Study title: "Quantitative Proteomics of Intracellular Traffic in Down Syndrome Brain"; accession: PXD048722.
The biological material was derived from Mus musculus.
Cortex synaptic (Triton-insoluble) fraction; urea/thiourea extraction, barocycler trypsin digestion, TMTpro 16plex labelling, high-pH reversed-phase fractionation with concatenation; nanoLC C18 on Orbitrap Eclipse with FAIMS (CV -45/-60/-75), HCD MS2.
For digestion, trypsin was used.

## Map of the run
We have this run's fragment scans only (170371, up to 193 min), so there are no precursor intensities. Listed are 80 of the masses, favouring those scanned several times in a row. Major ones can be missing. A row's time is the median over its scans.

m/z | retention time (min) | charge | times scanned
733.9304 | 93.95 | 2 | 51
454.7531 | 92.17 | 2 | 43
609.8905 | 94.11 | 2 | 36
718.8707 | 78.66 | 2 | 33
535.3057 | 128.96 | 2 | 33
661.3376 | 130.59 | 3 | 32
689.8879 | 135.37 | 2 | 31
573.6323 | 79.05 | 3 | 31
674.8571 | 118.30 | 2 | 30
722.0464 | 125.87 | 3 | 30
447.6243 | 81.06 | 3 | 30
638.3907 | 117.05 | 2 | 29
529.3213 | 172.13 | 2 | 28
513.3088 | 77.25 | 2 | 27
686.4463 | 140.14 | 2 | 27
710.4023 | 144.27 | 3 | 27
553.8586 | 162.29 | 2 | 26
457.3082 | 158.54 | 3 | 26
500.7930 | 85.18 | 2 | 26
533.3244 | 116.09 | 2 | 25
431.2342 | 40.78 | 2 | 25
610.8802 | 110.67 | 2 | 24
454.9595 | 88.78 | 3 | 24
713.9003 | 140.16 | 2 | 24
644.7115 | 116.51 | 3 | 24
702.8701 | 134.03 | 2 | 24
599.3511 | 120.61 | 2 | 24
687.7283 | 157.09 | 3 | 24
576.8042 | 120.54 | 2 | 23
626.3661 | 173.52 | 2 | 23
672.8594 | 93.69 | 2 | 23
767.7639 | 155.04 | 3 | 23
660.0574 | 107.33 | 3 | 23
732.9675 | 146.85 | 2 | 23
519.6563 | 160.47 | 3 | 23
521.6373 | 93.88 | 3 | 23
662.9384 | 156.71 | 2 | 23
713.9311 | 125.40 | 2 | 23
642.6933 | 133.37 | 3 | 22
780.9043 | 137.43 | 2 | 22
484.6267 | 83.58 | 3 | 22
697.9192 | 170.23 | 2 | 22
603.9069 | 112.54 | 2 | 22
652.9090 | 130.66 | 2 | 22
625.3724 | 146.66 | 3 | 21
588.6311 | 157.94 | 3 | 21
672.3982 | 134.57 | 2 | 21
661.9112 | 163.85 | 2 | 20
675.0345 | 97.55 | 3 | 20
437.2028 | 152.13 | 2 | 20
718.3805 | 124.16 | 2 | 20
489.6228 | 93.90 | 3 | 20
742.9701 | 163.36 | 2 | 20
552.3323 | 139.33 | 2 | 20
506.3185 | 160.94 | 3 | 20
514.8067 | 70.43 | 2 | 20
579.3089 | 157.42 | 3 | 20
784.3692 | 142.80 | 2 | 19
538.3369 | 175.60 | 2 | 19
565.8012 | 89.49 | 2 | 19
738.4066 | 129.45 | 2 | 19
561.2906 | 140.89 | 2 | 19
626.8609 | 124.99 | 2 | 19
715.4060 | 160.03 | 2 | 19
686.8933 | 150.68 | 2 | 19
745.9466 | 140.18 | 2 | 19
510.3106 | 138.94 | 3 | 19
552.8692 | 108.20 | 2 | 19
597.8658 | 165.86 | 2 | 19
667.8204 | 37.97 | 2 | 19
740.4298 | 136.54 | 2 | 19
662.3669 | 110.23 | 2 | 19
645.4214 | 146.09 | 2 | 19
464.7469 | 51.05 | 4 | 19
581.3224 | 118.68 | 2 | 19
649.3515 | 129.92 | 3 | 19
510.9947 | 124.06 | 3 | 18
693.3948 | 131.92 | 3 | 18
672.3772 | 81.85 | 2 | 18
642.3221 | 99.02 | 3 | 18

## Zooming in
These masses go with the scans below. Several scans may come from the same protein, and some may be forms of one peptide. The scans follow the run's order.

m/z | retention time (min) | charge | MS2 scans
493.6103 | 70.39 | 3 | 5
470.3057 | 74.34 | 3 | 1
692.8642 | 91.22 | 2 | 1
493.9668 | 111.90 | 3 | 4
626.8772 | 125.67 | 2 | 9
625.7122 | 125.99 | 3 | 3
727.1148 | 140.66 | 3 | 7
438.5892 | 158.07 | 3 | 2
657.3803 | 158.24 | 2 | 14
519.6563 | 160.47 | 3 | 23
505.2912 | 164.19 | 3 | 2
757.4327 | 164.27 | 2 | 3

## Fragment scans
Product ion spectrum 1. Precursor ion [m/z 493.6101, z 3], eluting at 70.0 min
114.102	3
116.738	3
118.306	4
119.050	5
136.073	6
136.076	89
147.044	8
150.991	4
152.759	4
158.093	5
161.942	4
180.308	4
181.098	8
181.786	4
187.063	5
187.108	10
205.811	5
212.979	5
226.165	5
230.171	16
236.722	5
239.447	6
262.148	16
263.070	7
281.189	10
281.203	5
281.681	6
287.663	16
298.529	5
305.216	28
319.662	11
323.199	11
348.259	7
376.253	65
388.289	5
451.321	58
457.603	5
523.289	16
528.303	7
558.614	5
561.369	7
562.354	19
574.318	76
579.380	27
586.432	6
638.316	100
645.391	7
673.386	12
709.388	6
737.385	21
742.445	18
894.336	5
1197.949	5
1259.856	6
Peak identities:
* 136.076 = immonium Y
* 226.165 = y1++
* 263.070 = internal-M[Oxidation]D
* 281.681 = y2-NH3++
* 305.216 = tag ion
* 348.259 = a1
* 376.253 = b1
* 451.321 = y1
* 523.289 = b2
* 561.369 = y2-H2O
* 562.354 = y2-NH3
* 574.318 = b3-CH4SO
* 579.380 = y2
* 638.316 = b3
* 673.386 = b4-CH4SO
* 709.388 = a4
* 737.385 = b4
* 742.445 = y3
Proposed peptide: [TMTpro]-AM[Oxidation]DVYQK[TMTpro] [0.99]
Source protein: Stress-induced-phosphoprotein 1 (Stip1, Q60864)

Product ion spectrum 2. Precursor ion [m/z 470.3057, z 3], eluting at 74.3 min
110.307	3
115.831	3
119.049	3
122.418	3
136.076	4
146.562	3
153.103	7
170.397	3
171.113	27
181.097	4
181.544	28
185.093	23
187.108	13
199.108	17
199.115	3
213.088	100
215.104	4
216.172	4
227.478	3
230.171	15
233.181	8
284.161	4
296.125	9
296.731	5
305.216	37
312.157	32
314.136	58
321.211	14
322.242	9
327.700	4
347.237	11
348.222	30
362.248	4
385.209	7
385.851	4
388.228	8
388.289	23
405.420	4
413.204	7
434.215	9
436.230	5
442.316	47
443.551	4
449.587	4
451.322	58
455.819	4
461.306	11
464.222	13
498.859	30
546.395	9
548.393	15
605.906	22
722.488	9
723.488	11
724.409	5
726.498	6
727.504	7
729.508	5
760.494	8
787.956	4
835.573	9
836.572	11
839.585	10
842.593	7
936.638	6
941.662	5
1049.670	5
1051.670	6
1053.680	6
Peak identities:
* 171.113 = a2
* 181.097 = b2-H2O
* 199.108 = b2
* 296.125 = b3-H2O
* 305.216 = tag ion
* 312.157 = internal-PDV
* 314.136 = b3
* 385.209 = a4
* 413.204 = b4
* 442.316 = y2++
* 451.322 = y1
* 498.859 = y3++
* 548.393 = y4++
* 605.906 = y5++
* 760.494 = internal-DVLK[TMTpro]
Proposed peptide: TPDVLK[TMTpro]K[TMTpro] [0.98]
Source protein: Stress-induced-phosphoprotein 1 (Stip1, Q60864)

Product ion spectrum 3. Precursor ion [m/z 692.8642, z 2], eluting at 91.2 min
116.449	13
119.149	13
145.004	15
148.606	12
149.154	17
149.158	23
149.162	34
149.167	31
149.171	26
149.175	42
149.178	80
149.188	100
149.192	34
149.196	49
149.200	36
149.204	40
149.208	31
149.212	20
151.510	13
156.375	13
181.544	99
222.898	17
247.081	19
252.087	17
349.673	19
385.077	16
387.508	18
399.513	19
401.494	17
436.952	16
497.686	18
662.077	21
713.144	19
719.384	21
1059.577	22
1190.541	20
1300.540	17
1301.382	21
Peak identities: no assignments
Proposed peptide: none found

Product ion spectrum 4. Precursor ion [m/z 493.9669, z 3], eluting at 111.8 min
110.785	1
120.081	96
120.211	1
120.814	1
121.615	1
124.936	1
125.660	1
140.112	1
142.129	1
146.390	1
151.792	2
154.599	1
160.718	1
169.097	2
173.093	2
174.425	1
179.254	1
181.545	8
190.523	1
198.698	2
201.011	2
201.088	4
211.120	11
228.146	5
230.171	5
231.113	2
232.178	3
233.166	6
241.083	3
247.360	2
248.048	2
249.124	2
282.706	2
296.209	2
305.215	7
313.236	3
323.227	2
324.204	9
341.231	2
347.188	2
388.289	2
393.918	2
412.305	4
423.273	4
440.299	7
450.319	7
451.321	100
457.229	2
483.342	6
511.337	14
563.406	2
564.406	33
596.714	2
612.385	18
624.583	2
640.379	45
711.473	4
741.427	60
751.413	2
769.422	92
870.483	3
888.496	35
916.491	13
Peak identities:
* 120.081 = immonium F
* 173.093 = internal-AE-CO
* 201.088 = internal-AE
* 211.120 = b2-NH3
* 228.146 = b2
* 282.706 = y2++
* 305.215 = tag ion
* 313.236 = a3
* 324.204 = b3-NH3
* 341.231 = b3
* 412.305 = a4
* 423.273 = b4-NH3
* 440.299 = b4
* 451.321 = y1
* 483.342 = a5
* 511.337 = b5
* 564.406 = y2
* 612.385 = a6
* 640.379 = b6
* 711.473 = y3
* 741.427 = a7
* 751.413 = b7-H2O
* 769.422 = b7
* 888.496 = a8
* 916.491 = b8
Proposed peptide: ARIVAEEFLK[TMTpro] [0.99]
Source protein: Actin-related protein 2/3 complex subunit 4 (Arpc4, P59999)

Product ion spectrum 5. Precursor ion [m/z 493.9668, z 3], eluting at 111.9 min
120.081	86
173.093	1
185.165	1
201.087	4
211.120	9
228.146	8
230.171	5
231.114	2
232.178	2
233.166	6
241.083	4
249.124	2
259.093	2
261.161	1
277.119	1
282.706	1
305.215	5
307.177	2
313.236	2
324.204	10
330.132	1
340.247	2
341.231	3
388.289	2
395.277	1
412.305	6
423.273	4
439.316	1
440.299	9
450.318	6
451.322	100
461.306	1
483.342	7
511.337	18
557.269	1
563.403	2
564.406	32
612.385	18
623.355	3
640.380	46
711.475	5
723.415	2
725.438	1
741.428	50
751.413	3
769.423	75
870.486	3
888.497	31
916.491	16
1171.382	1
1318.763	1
Same precursor as scan 4 and at about the same time. The peaks in common include scan 4's b5, b6, b7, b8, y1, y2, y2++ and y3.
Peak identities:
* 120.081 = immonium F
* 173.093 = internal-AE-CO
* 201.087 = internal-AE
* 211.120 = b2-NH3
* 228.146 = b2
* 233.166 = internal-FL-CO
* 241.083 = internal-EE-H2O
* 249.124 = internal-EF-CO
* 259.093 = internal-EE
* 261.161 = internal-FL
* 277.119 = internal-EF
* 282.706 = y2++
* 305.215 = tag ion
* 313.236 = a3
* 324.204 = b3-NH3
* 330.132 = internal-AEE
* 341.231 = b3
* 412.305 = a4
* 423.273 = b4-NH3
* 440.299 = b4
* 451.322 = y1
* 483.342 = a5
* 511.337 = b5
* 564.406 = y2
* 612.385 = a6
* 623.355 = b6-NH3
* 640.380 = b6
* 711.475 = y3
* 741.428 = a7
* 751.413 = b7-H2O
* 769.423 = b7
* 888.497 = a8
* 916.491 = b8
Proposed peptide: ARIVAEEFLK[TMTpro] [0.99]
Source protein: Actin-related protein 2/3 complex subunit 4 (Arpc4, P59999)

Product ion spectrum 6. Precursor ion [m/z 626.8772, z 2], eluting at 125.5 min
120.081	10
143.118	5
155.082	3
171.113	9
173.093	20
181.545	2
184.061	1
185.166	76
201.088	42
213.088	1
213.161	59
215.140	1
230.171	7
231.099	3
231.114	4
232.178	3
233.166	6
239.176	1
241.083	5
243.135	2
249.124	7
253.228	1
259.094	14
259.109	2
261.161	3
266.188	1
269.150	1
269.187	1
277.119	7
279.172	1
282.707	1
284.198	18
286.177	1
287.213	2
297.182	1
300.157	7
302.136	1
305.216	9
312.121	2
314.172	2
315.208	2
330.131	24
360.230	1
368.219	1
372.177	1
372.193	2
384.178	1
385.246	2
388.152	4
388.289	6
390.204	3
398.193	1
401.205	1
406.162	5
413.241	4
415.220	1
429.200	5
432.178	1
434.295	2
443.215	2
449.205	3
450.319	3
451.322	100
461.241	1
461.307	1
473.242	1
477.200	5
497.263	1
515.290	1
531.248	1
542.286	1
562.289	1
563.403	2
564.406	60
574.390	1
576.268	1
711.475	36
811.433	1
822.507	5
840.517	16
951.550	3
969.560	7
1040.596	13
Relative to scan 5, this peptide measures about 227.14 Da lighter. Shared peaks include that scan's y1, y2 and y3. Moved by the same mass: that scan's b4 to 213.161 (b2 here), b5 to 284.198 (b3 here), b6 to 413.241 (b4 here), b7 to 542.286 (b5 here).
Peak identities:
* 120.081 = immonium F
* 143.118 = internal-VA-CO
* 171.113 = internal-VA
* 173.093 = internal-AE-CO
* 185.166 = a2
* 201.088 = internal-AE
* 213.161 = b2
* 231.099 = internal-EE-CO
* 233.166 = internal-FL-CO
* 241.083 = internal-EE-H2O
* 249.124 = internal-EF-CO
* 259.094 = internal-EE
* 259.109 = internal-EF-H2O
* 261.161 = internal-FL
* 266.188 = b3-H2O
* 277.119 = internal-EF
* 284.198 = b3
* 300.157 = internal-VAE
* 305.216 = tag ion
* 312.121 = internal-AEE-H2O
* 330.131 = internal-AEE
* 372.193 = internal-EFL-H2O
* 385.246 = a4
* 388.152 = internal-EEF-H2O
* 390.204 = internal-EFL
* 406.162 = internal-EEF
* 413.241 = b4
* 429.200 = internal-VAEE
* 434.295 = y1-NH3
* 451.322 = y1
* 477.200 = internal-AEEF
* 542.286 = b5
* 564.406 = y2
* 711.475 = y3
* 822.507 = y4-H2O
* 840.517 = y4
* 951.550 = y5-H2O
* 969.560 = y5
* 1040.596 = y6
Proposed peptide: IVAEEFLK[TMTpro] [0.99]
Source protein: Actin-related protein 2/3 complex subunit 4 (Arpc4, P59999)

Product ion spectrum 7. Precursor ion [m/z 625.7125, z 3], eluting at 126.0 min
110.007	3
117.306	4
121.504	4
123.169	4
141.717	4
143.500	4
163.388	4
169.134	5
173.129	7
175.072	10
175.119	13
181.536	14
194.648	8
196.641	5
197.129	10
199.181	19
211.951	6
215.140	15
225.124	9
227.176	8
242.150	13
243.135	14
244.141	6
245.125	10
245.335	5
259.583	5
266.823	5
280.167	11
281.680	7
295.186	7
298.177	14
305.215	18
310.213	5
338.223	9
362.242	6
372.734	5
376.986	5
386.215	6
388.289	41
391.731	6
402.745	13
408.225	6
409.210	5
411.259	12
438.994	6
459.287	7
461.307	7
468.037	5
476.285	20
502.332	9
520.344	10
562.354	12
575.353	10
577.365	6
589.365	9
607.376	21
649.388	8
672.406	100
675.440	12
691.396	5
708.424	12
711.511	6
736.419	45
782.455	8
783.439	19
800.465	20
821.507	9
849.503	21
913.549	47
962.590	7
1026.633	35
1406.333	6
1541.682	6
Peak identities:
* 169.134 = internal-PV-CO
* 175.072 = b2
* 175.119 = y1
* 197.129 = internal-PV
* 199.181 = internal-LL-CO
* 215.140 = internal-TI
* 225.124 = internal-EL-H2O
* 227.176 = internal-LL
* 242.150 = internal-LQ
* 243.135 = internal-EL
* 244.141 = y2-H2O
* 245.125 = y2-NH3
* 280.167 = internal-PVT-H2O
* 295.186 = b3-H2O++
* 298.177 = internal-PVT
* 305.215 = tag ion
* 391.731 = y7-H2O++
* 411.259 = internal-PVTI
* 476.285 = y4
* 502.332 = internal-SK[TMTpro]-H2O
* 520.344 = internal-SK[TMTpro]
* 562.354 = internal-K[TMTpro]E
* 575.353 = y5
* 589.365 = b3-H2O
* 607.376 = b3
* 649.388 = internal-SK[TMTpro]E
* 672.406 = y6
* 675.440 = internal-K[TMTpro]EL
* 708.424 = a4
* 736.419 = b4
* 782.455 = y7-H2O
* 783.439 = y7-NH3
* 800.465 = y7
* 821.507 = a5
* 849.503 = b5
* 913.549 = y8
* 962.590 = b6
* 1026.633 = y9
Proposed peptide: SSK[TMTpro]ELLLQPVTISR [0.99]
Source protein: Actin-related protein 2/3 complex subunit 4 (Arpc4, P59999)

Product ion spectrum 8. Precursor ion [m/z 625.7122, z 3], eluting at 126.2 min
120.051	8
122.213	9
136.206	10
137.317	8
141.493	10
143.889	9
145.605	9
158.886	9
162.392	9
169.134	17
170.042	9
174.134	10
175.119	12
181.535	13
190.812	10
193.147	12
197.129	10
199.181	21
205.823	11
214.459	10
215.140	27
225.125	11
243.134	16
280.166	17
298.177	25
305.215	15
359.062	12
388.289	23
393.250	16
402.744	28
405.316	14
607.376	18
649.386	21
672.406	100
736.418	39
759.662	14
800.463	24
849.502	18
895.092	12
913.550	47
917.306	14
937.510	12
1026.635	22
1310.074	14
The same precursor as scan 7 and at about the same time. Recurring here: that scan's b3, b4, b5, y1, y6, y7, y8 and y9.
Peak identities:
* 175.119 = y1
* 280.166 = internal-PVT-H2O
* 298.177 = internal-PVT
* 305.215 = tag ion
* 607.376 = b3
* 649.386 = internal-SK[TMTpro]E
* 672.406 = y6
* 736.418 = b4
* 800.463 = y7
* 849.502 = b5
* 913.550 = y8
* 1026.635 = y9
Proposed peptide: SSK[TMTpro]ELLLQPVTISR [0.99]
Source protein: Actin-related protein 2/3 complex subunit 4 (Arpc4, P59999)

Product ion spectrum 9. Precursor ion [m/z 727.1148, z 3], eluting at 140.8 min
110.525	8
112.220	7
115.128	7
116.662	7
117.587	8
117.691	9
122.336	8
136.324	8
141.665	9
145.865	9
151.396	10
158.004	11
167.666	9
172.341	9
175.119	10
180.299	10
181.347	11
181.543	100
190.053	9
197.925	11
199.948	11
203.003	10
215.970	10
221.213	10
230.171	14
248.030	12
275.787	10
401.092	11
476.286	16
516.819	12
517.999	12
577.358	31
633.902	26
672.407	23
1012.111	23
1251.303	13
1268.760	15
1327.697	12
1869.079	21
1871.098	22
Relative to scan 7, this peptide measures about 304.21 Da heavier. Shared peaks include scan 7's y1, y4 and y6.
Peak identities:
* 175.119 = y1
* 476.286 = y4
* 577.358 = b5++
* 633.902 = b6++
* 672.407 = y6
* 1268.760 = y11
Proposed peptide: [TMTpro]-SSK[TMTpro]ELLLQPVTISR [0.90]
Source protein: Actin-related protein 2/3 complex subunit 4 (Arpc4, P59999)

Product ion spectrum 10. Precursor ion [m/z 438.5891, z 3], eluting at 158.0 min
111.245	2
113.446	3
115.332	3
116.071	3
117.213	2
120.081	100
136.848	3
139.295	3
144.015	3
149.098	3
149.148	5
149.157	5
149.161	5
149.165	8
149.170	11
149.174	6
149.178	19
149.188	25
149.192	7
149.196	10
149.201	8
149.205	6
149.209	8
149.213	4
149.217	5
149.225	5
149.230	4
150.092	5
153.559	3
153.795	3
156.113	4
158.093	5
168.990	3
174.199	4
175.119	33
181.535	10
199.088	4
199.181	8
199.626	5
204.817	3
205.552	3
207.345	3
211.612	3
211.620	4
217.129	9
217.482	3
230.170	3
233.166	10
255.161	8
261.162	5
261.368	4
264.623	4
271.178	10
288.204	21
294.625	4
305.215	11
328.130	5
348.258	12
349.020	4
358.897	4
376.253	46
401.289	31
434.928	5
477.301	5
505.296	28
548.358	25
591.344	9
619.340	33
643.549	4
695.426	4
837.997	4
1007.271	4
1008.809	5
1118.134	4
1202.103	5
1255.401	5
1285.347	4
Peak identities:
* 120.081 = immonium F
* 158.093 = y1-NH3
* 175.119 = y1
* 233.166 = internal-FI-CO
* 261.162 = internal-FI
* 271.178 = y2-NH3
* 288.204 = y2
* 305.215 = tag ion
* 348.258 = a1
* 376.253 = b1
* 401.289 = y3
* 477.301 = a2
* 505.296 = b2
* 548.358 = y4
* 591.344 = a3
* 619.340 = b3
* 695.426 = y5
Proposed peptide: [TMTpro]-AENFFILR [0.99]
Source protein: Actin-related protein 2/3 complex subunit 4 (Arpc4, P59999)

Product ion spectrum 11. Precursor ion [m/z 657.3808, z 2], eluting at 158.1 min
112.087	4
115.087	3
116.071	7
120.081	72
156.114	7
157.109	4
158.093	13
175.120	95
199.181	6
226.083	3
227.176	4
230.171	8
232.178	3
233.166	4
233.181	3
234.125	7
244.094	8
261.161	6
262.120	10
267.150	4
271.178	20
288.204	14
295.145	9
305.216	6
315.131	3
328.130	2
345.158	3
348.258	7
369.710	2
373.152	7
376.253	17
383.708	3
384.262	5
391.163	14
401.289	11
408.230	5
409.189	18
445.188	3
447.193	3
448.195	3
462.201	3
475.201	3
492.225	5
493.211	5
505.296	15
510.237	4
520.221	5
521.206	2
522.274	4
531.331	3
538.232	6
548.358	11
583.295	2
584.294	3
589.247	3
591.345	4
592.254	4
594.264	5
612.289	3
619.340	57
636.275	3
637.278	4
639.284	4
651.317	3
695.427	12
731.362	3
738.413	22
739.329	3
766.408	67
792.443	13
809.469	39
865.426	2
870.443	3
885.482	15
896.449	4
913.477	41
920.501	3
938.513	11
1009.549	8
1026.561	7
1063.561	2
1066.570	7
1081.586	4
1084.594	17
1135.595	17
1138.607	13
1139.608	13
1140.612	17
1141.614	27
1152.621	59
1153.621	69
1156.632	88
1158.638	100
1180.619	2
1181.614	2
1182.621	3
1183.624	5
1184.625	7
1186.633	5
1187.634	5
The same neutral mass as scan 10, in a different charge state and at about the same time. Recurring here: scan 10's b1, b2, b3, y1, y2, y3, y4 and y5.
Peak identities:
* 112.087 = immonium R-NH3
* 120.081 = immonium F
* 157.109 = y1-H2O
* 158.093 = y1-NH3
* 175.120 = y1
* 199.181 = internal-IL-CO
* 226.083 = internal-EN-H2O
* 227.176 = internal-IL
* 233.166 = internal-FI-CO
* 234.125 = internal-NF-CO
* 244.094 = internal-EN
* 261.161 = internal-FI
* 262.120 = internal-NF
* 267.150 = internal-FF-CO
* 271.178 = y2-NH3
* 288.204 = y2
* 295.145 = internal-FF
* 305.216 = tag ion
* 348.258 = a1
* 373.152 = internal-ENF-H2O
* 376.253 = b1
* 384.262 = y3-NH3
* 391.163 = internal-ENF
* 401.289 = y3
* 408.230 = internal-FFI
* 409.189 = internal-NFF
* 505.296 = b2
* 522.274 = internal-NFFI
* 531.331 = y4-NH3
* 538.232 = internal-ENFF
* 548.358 = y4
* 591.345 = a3
* 619.340 = b3
* 695.427 = y5
* 738.413 = a4
* 766.408 = b4
* 792.443 = y6-NH3
* 809.469 = y6
* 885.482 = a5
* 896.449 = b5-NH3
* 913.477 = b5
* 920.501 = y7-H2O
* 938.513 = y7
* 1026.561 = b6
Proposed peptide: [TMTpro]-AENFFILR [0.99]
Source protein: Actin-related protein 2/3 complex subunit 4 (Arpc4, P59999)

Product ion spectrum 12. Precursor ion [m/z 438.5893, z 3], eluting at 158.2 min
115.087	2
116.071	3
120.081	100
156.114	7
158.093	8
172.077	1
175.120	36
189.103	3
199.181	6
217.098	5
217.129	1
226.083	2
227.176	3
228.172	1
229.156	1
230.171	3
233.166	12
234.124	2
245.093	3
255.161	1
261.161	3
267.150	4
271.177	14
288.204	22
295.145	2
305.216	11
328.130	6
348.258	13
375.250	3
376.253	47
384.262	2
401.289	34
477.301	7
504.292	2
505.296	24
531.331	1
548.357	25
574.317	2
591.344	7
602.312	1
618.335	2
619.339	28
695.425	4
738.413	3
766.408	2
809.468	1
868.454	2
Same precursor as scan 10 and at about the same time. Shared peaks include that scan's b1, b2, b3, y1, y2, y3, y4 and y5.
Peak identities:
* 120.081 = immonium F
* 158.093 = y1-NH3
* 175.120 = y1
* 199.181 = internal-IL-CO
* 227.176 = internal-IL
* 233.166 = internal-FI-CO
* 261.161 = internal-FI
* 267.150 = internal-FF-CO
* 271.177 = y2-NH3
* 288.204 = y2
* 295.145 = internal-FF
* 305.216 = tag ion
* 348.258 = a1
* 376.253 = b1
* 384.262 = y3-NH3
* 401.289 = y3
* 477.301 = a2
* 505.296 = b2
* 531.331 = y4-NH3
* 548.357 = y4
* 591.344 = a3
* 602.312 = b3-NH3
* 619.339 = b3
* 695.425 = y5
* 738.413 = a4
* 766.408 = b4
* 809.468 = y6
Proposed peptide: [TMTpro]-AENFFILR [0.99]
Source protein: Actin-related protein 2/3 complex subunit 4 (Arpc4, P59999)

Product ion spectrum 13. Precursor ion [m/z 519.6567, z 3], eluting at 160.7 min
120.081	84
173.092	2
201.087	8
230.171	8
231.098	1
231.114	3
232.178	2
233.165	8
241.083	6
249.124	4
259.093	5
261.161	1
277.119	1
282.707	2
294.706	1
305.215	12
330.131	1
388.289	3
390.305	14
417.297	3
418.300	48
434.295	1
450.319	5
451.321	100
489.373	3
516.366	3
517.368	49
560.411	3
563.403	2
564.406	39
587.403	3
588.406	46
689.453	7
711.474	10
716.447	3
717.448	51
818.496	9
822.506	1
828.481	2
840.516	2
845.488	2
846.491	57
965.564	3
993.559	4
Compared with scan 6, the neutral mass is about 304.21 Da heavier. Shared peaks include scan 6's y1, y2, y3 and y4. Moved by the same mass: scan 6's b2 to 517.368, b3 to 588.406, b4 to 717.448, b5 to 846.491.
Peak identities:
* 120.081 = immonium F
* 173.092 = internal-AE-CO
* 201.087 = internal-AE
* 231.098 = internal-EE-CO
* 233.165 = internal-FL-CO
* 241.083 = internal-EE-H2O
* 249.124 = internal-EF-CO
* 259.093 = internal-EE
* 261.161 = internal-FL
* 277.119 = internal-EF
* 282.707 = y2++
* 305.215 = tag ion
* 330.131 = internal-AEE
* 390.305 = a1
* 418.300 = b1
* 434.295 = y1-NH3
* 451.321 = y1
* 489.373 = a2
* 517.368 = b2
* 560.411 = a3
* 564.406 = y2
* 588.406 = b3
* 689.453 = a4
* 711.474 = y3
* 717.448 = b4
* 818.496 = a5
* 822.506 = y4-H2O
* 828.481 = b5-H2O
* 840.516 = y4
* 846.491 = b5
* 965.564 = a6
* 993.559 = b6
Proposed peptide: [TMTpro]-IVAEEFLK[TMTpro] [0.99]
Source protein: Actin-related protein 2/3 complex subunit 4 (Arpc4, P59999)

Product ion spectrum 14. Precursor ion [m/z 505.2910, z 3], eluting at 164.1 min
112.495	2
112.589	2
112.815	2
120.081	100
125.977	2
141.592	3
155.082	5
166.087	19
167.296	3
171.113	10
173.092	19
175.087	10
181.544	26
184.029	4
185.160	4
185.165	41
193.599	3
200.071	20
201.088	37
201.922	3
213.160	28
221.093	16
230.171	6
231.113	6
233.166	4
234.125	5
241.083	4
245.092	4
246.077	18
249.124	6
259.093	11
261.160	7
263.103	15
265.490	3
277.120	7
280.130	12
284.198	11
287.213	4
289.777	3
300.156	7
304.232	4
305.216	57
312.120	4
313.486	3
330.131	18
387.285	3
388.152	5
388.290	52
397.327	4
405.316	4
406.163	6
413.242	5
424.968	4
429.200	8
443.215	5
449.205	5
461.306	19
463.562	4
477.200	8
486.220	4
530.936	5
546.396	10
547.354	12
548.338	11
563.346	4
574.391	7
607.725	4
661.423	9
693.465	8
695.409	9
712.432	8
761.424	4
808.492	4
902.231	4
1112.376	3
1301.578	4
Against scan 6, this peptide measures about 261.11 Da heavier. Shared peaks include scan 6's b2, b3 and b4. Shifted by that mass: scan 6's y1 to 712.432 (y3 here).
Peak identities:
* 120.081 = immonium F
* 166.087 = y1
* 185.165 = a2
* 213.160 = b2
* 263.103 = y2-NH3
* 280.130 = y2
* 284.198 = b3
* 300.156 = internal-VAE
* 305.216 = tag ion
* 312.120 = internal-AEE-H2O
* 330.131 = internal-AEE
* 388.152 = internal-EEF-H2O
* 406.163 = internal-EEF
* 413.242 = b4
* 429.200 = internal-VAEE
* 477.200 = internal-AEEF
* 693.465 = internal-FLK[TMTpro]
* 695.409 = y3-NH3
* 712.432 = y3
* 808.492 = y4-NH3
Proposed peptide: IVAEEFLK[TMTpro]NF [0.99]
Source protein: Actin-related protein 2/3 complex subunit 4 (Arpc4, P59999)

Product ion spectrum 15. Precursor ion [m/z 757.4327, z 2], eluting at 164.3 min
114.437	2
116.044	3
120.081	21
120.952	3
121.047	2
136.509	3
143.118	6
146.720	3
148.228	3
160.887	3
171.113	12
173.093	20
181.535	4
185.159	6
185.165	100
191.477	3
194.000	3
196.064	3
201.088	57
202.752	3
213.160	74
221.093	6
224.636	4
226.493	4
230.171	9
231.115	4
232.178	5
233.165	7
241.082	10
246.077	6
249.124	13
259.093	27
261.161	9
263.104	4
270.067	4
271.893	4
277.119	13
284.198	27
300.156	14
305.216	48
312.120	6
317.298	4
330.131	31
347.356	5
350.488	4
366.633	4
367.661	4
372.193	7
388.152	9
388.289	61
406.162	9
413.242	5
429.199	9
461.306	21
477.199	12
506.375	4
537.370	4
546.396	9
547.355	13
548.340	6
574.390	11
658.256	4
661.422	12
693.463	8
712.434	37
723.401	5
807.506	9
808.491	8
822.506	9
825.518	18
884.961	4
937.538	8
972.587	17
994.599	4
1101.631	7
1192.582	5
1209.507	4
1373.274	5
The same neutral mass as scan 14, in a different charge state and at about the same time. Recurring here: scan 14's b2, b3, b4 and y3.
Peak identities:
* 120.081 = immonium F
* 185.165 = a2
* 213.160 = b2
* 263.104 = y2-NH3
* 284.198 = b3
* 300.156 = internal-VAE
* 305.216 = tag ion
* 312.120 = internal-AEE-H2O
* 330.131 = internal-AEE
* 388.152 = internal-EEF-H2O
* 406.162 = internal-EEF
* 413.242 = b4
* 429.199 = internal-VAEE
* 477.199 = internal-AEEF
* 693.463 = internal-FLK[TMTpro]
* 712.434 = y3
* 807.506 = y4-H2O
* 808.491 = y4-NH3
* 822.506 = internal-EFLK[TMTpro]
* 825.518 = y4
* 972.587 = y5
* 1101.631 = y6
Proposed peptide: IVAEEFLK[TMTpro]NF [0.99]
Source protein: Actin-related protein 2/3 complex subunit 4 (Arpc4, P59999)

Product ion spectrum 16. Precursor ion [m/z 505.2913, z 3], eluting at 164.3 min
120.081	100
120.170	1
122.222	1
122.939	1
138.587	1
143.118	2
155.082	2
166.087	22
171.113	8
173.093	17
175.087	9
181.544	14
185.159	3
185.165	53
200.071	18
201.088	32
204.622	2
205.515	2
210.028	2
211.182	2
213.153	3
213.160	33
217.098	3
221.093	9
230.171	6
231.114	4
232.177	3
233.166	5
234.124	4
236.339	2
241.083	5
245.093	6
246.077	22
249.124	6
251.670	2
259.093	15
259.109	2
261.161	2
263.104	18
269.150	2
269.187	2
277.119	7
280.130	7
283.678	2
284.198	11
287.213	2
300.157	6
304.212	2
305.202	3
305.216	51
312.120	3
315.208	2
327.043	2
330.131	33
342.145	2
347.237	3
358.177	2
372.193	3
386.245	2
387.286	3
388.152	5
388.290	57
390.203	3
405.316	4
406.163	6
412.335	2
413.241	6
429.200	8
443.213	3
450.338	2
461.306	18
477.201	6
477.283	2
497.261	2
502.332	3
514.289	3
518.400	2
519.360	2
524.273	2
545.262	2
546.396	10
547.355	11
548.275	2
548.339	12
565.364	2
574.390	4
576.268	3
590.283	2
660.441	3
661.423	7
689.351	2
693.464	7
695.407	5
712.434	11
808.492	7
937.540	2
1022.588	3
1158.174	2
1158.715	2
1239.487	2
Same precursor as scan 14 and at about the same time. Recurring here: that scan's b2, b3, b4, y1, y2 and y3.
Peak identities:
* 120.081 = immonium F
* 166.087 = y1
* 185.165 = a2
* 213.160 = b2
* 263.104 = y2-NH3
* 280.130 = y2
* 284.198 = b3
* 300.157 = internal-VAE
* 305.216 = tag ion
* 312.120 = internal-AEE-H2O
* 330.131 = internal-AEE
* 372.193 = internal-EFL-H2O
* 388.152 = internal-EEF-H2O
* 390.203 = internal-EFL
* 406.163 = internal-EEF
* 413.241 = b4
* 429.200 = internal-VAEE
* 477.201 = internal-AEEF
* 524.273 = b5-H2O
* 660.441 = internal-LK[TMTpro]N
* 689.351 = b6
* 693.464 = internal-FLK[TMTpro]
* 695.407 = y3-NH3
* 712.434 = y3
* 808.492 = y4-NH3
Proposed peptide: IVAEEFLK[TMTpro]NF [0.99]
Source protein: Actin-related protein 2/3 complex subunit 4 (Arpc4, P59999)

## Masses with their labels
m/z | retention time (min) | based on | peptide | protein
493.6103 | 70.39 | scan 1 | [TMTpro]-AM[Oxidation]DVYQK[TMTpro] | Stip1
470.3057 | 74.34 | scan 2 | TPDVLK[TMTpro]K[TMTpro] | Stip1
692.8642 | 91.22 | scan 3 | not assigned | -
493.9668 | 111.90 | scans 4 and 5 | ARIVAEEFLK[TMTpro] | Arpc4
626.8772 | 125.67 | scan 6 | IVAEEFLK[TMTpro] | Arpc4
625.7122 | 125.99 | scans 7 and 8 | SSK[TMTpro]ELLLQPVTISR | Arpc4
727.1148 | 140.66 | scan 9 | [TMTpro]-SSK[TMTpro]ELLLQPVTISR | Arpc4
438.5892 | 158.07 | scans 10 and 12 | [TMTpro]-AENFFILR | Arpc4
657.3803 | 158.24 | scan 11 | [TMTpro]-AENFFILR | Arpc4
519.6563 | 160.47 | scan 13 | [TMTpro]-IVAEEFLK[TMTpro] | Arpc4
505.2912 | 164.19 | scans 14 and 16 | IVAEEFLK[TMTpro]NF | Arpc4
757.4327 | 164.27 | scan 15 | IVAEEFLK[TMTpro]NF | Arpc4

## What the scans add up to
- Scans 1 and 2: 2 peptides of Stress-induced-phosphoprotein 1 (Stip1, Q60864). These scans cover residues 332-338 and 447-453 of its 543 residues.
- Scans 4, 5, 6, 7, 8, 9, 10, 11, 12, 13, 14, 15 and 16: 5 peptides of Actin-related protein 2/3 complex subunit 4 (Arpc4, P59999). These scans cover residues 42-55, 98-105 and 157-168 of its 168 residues.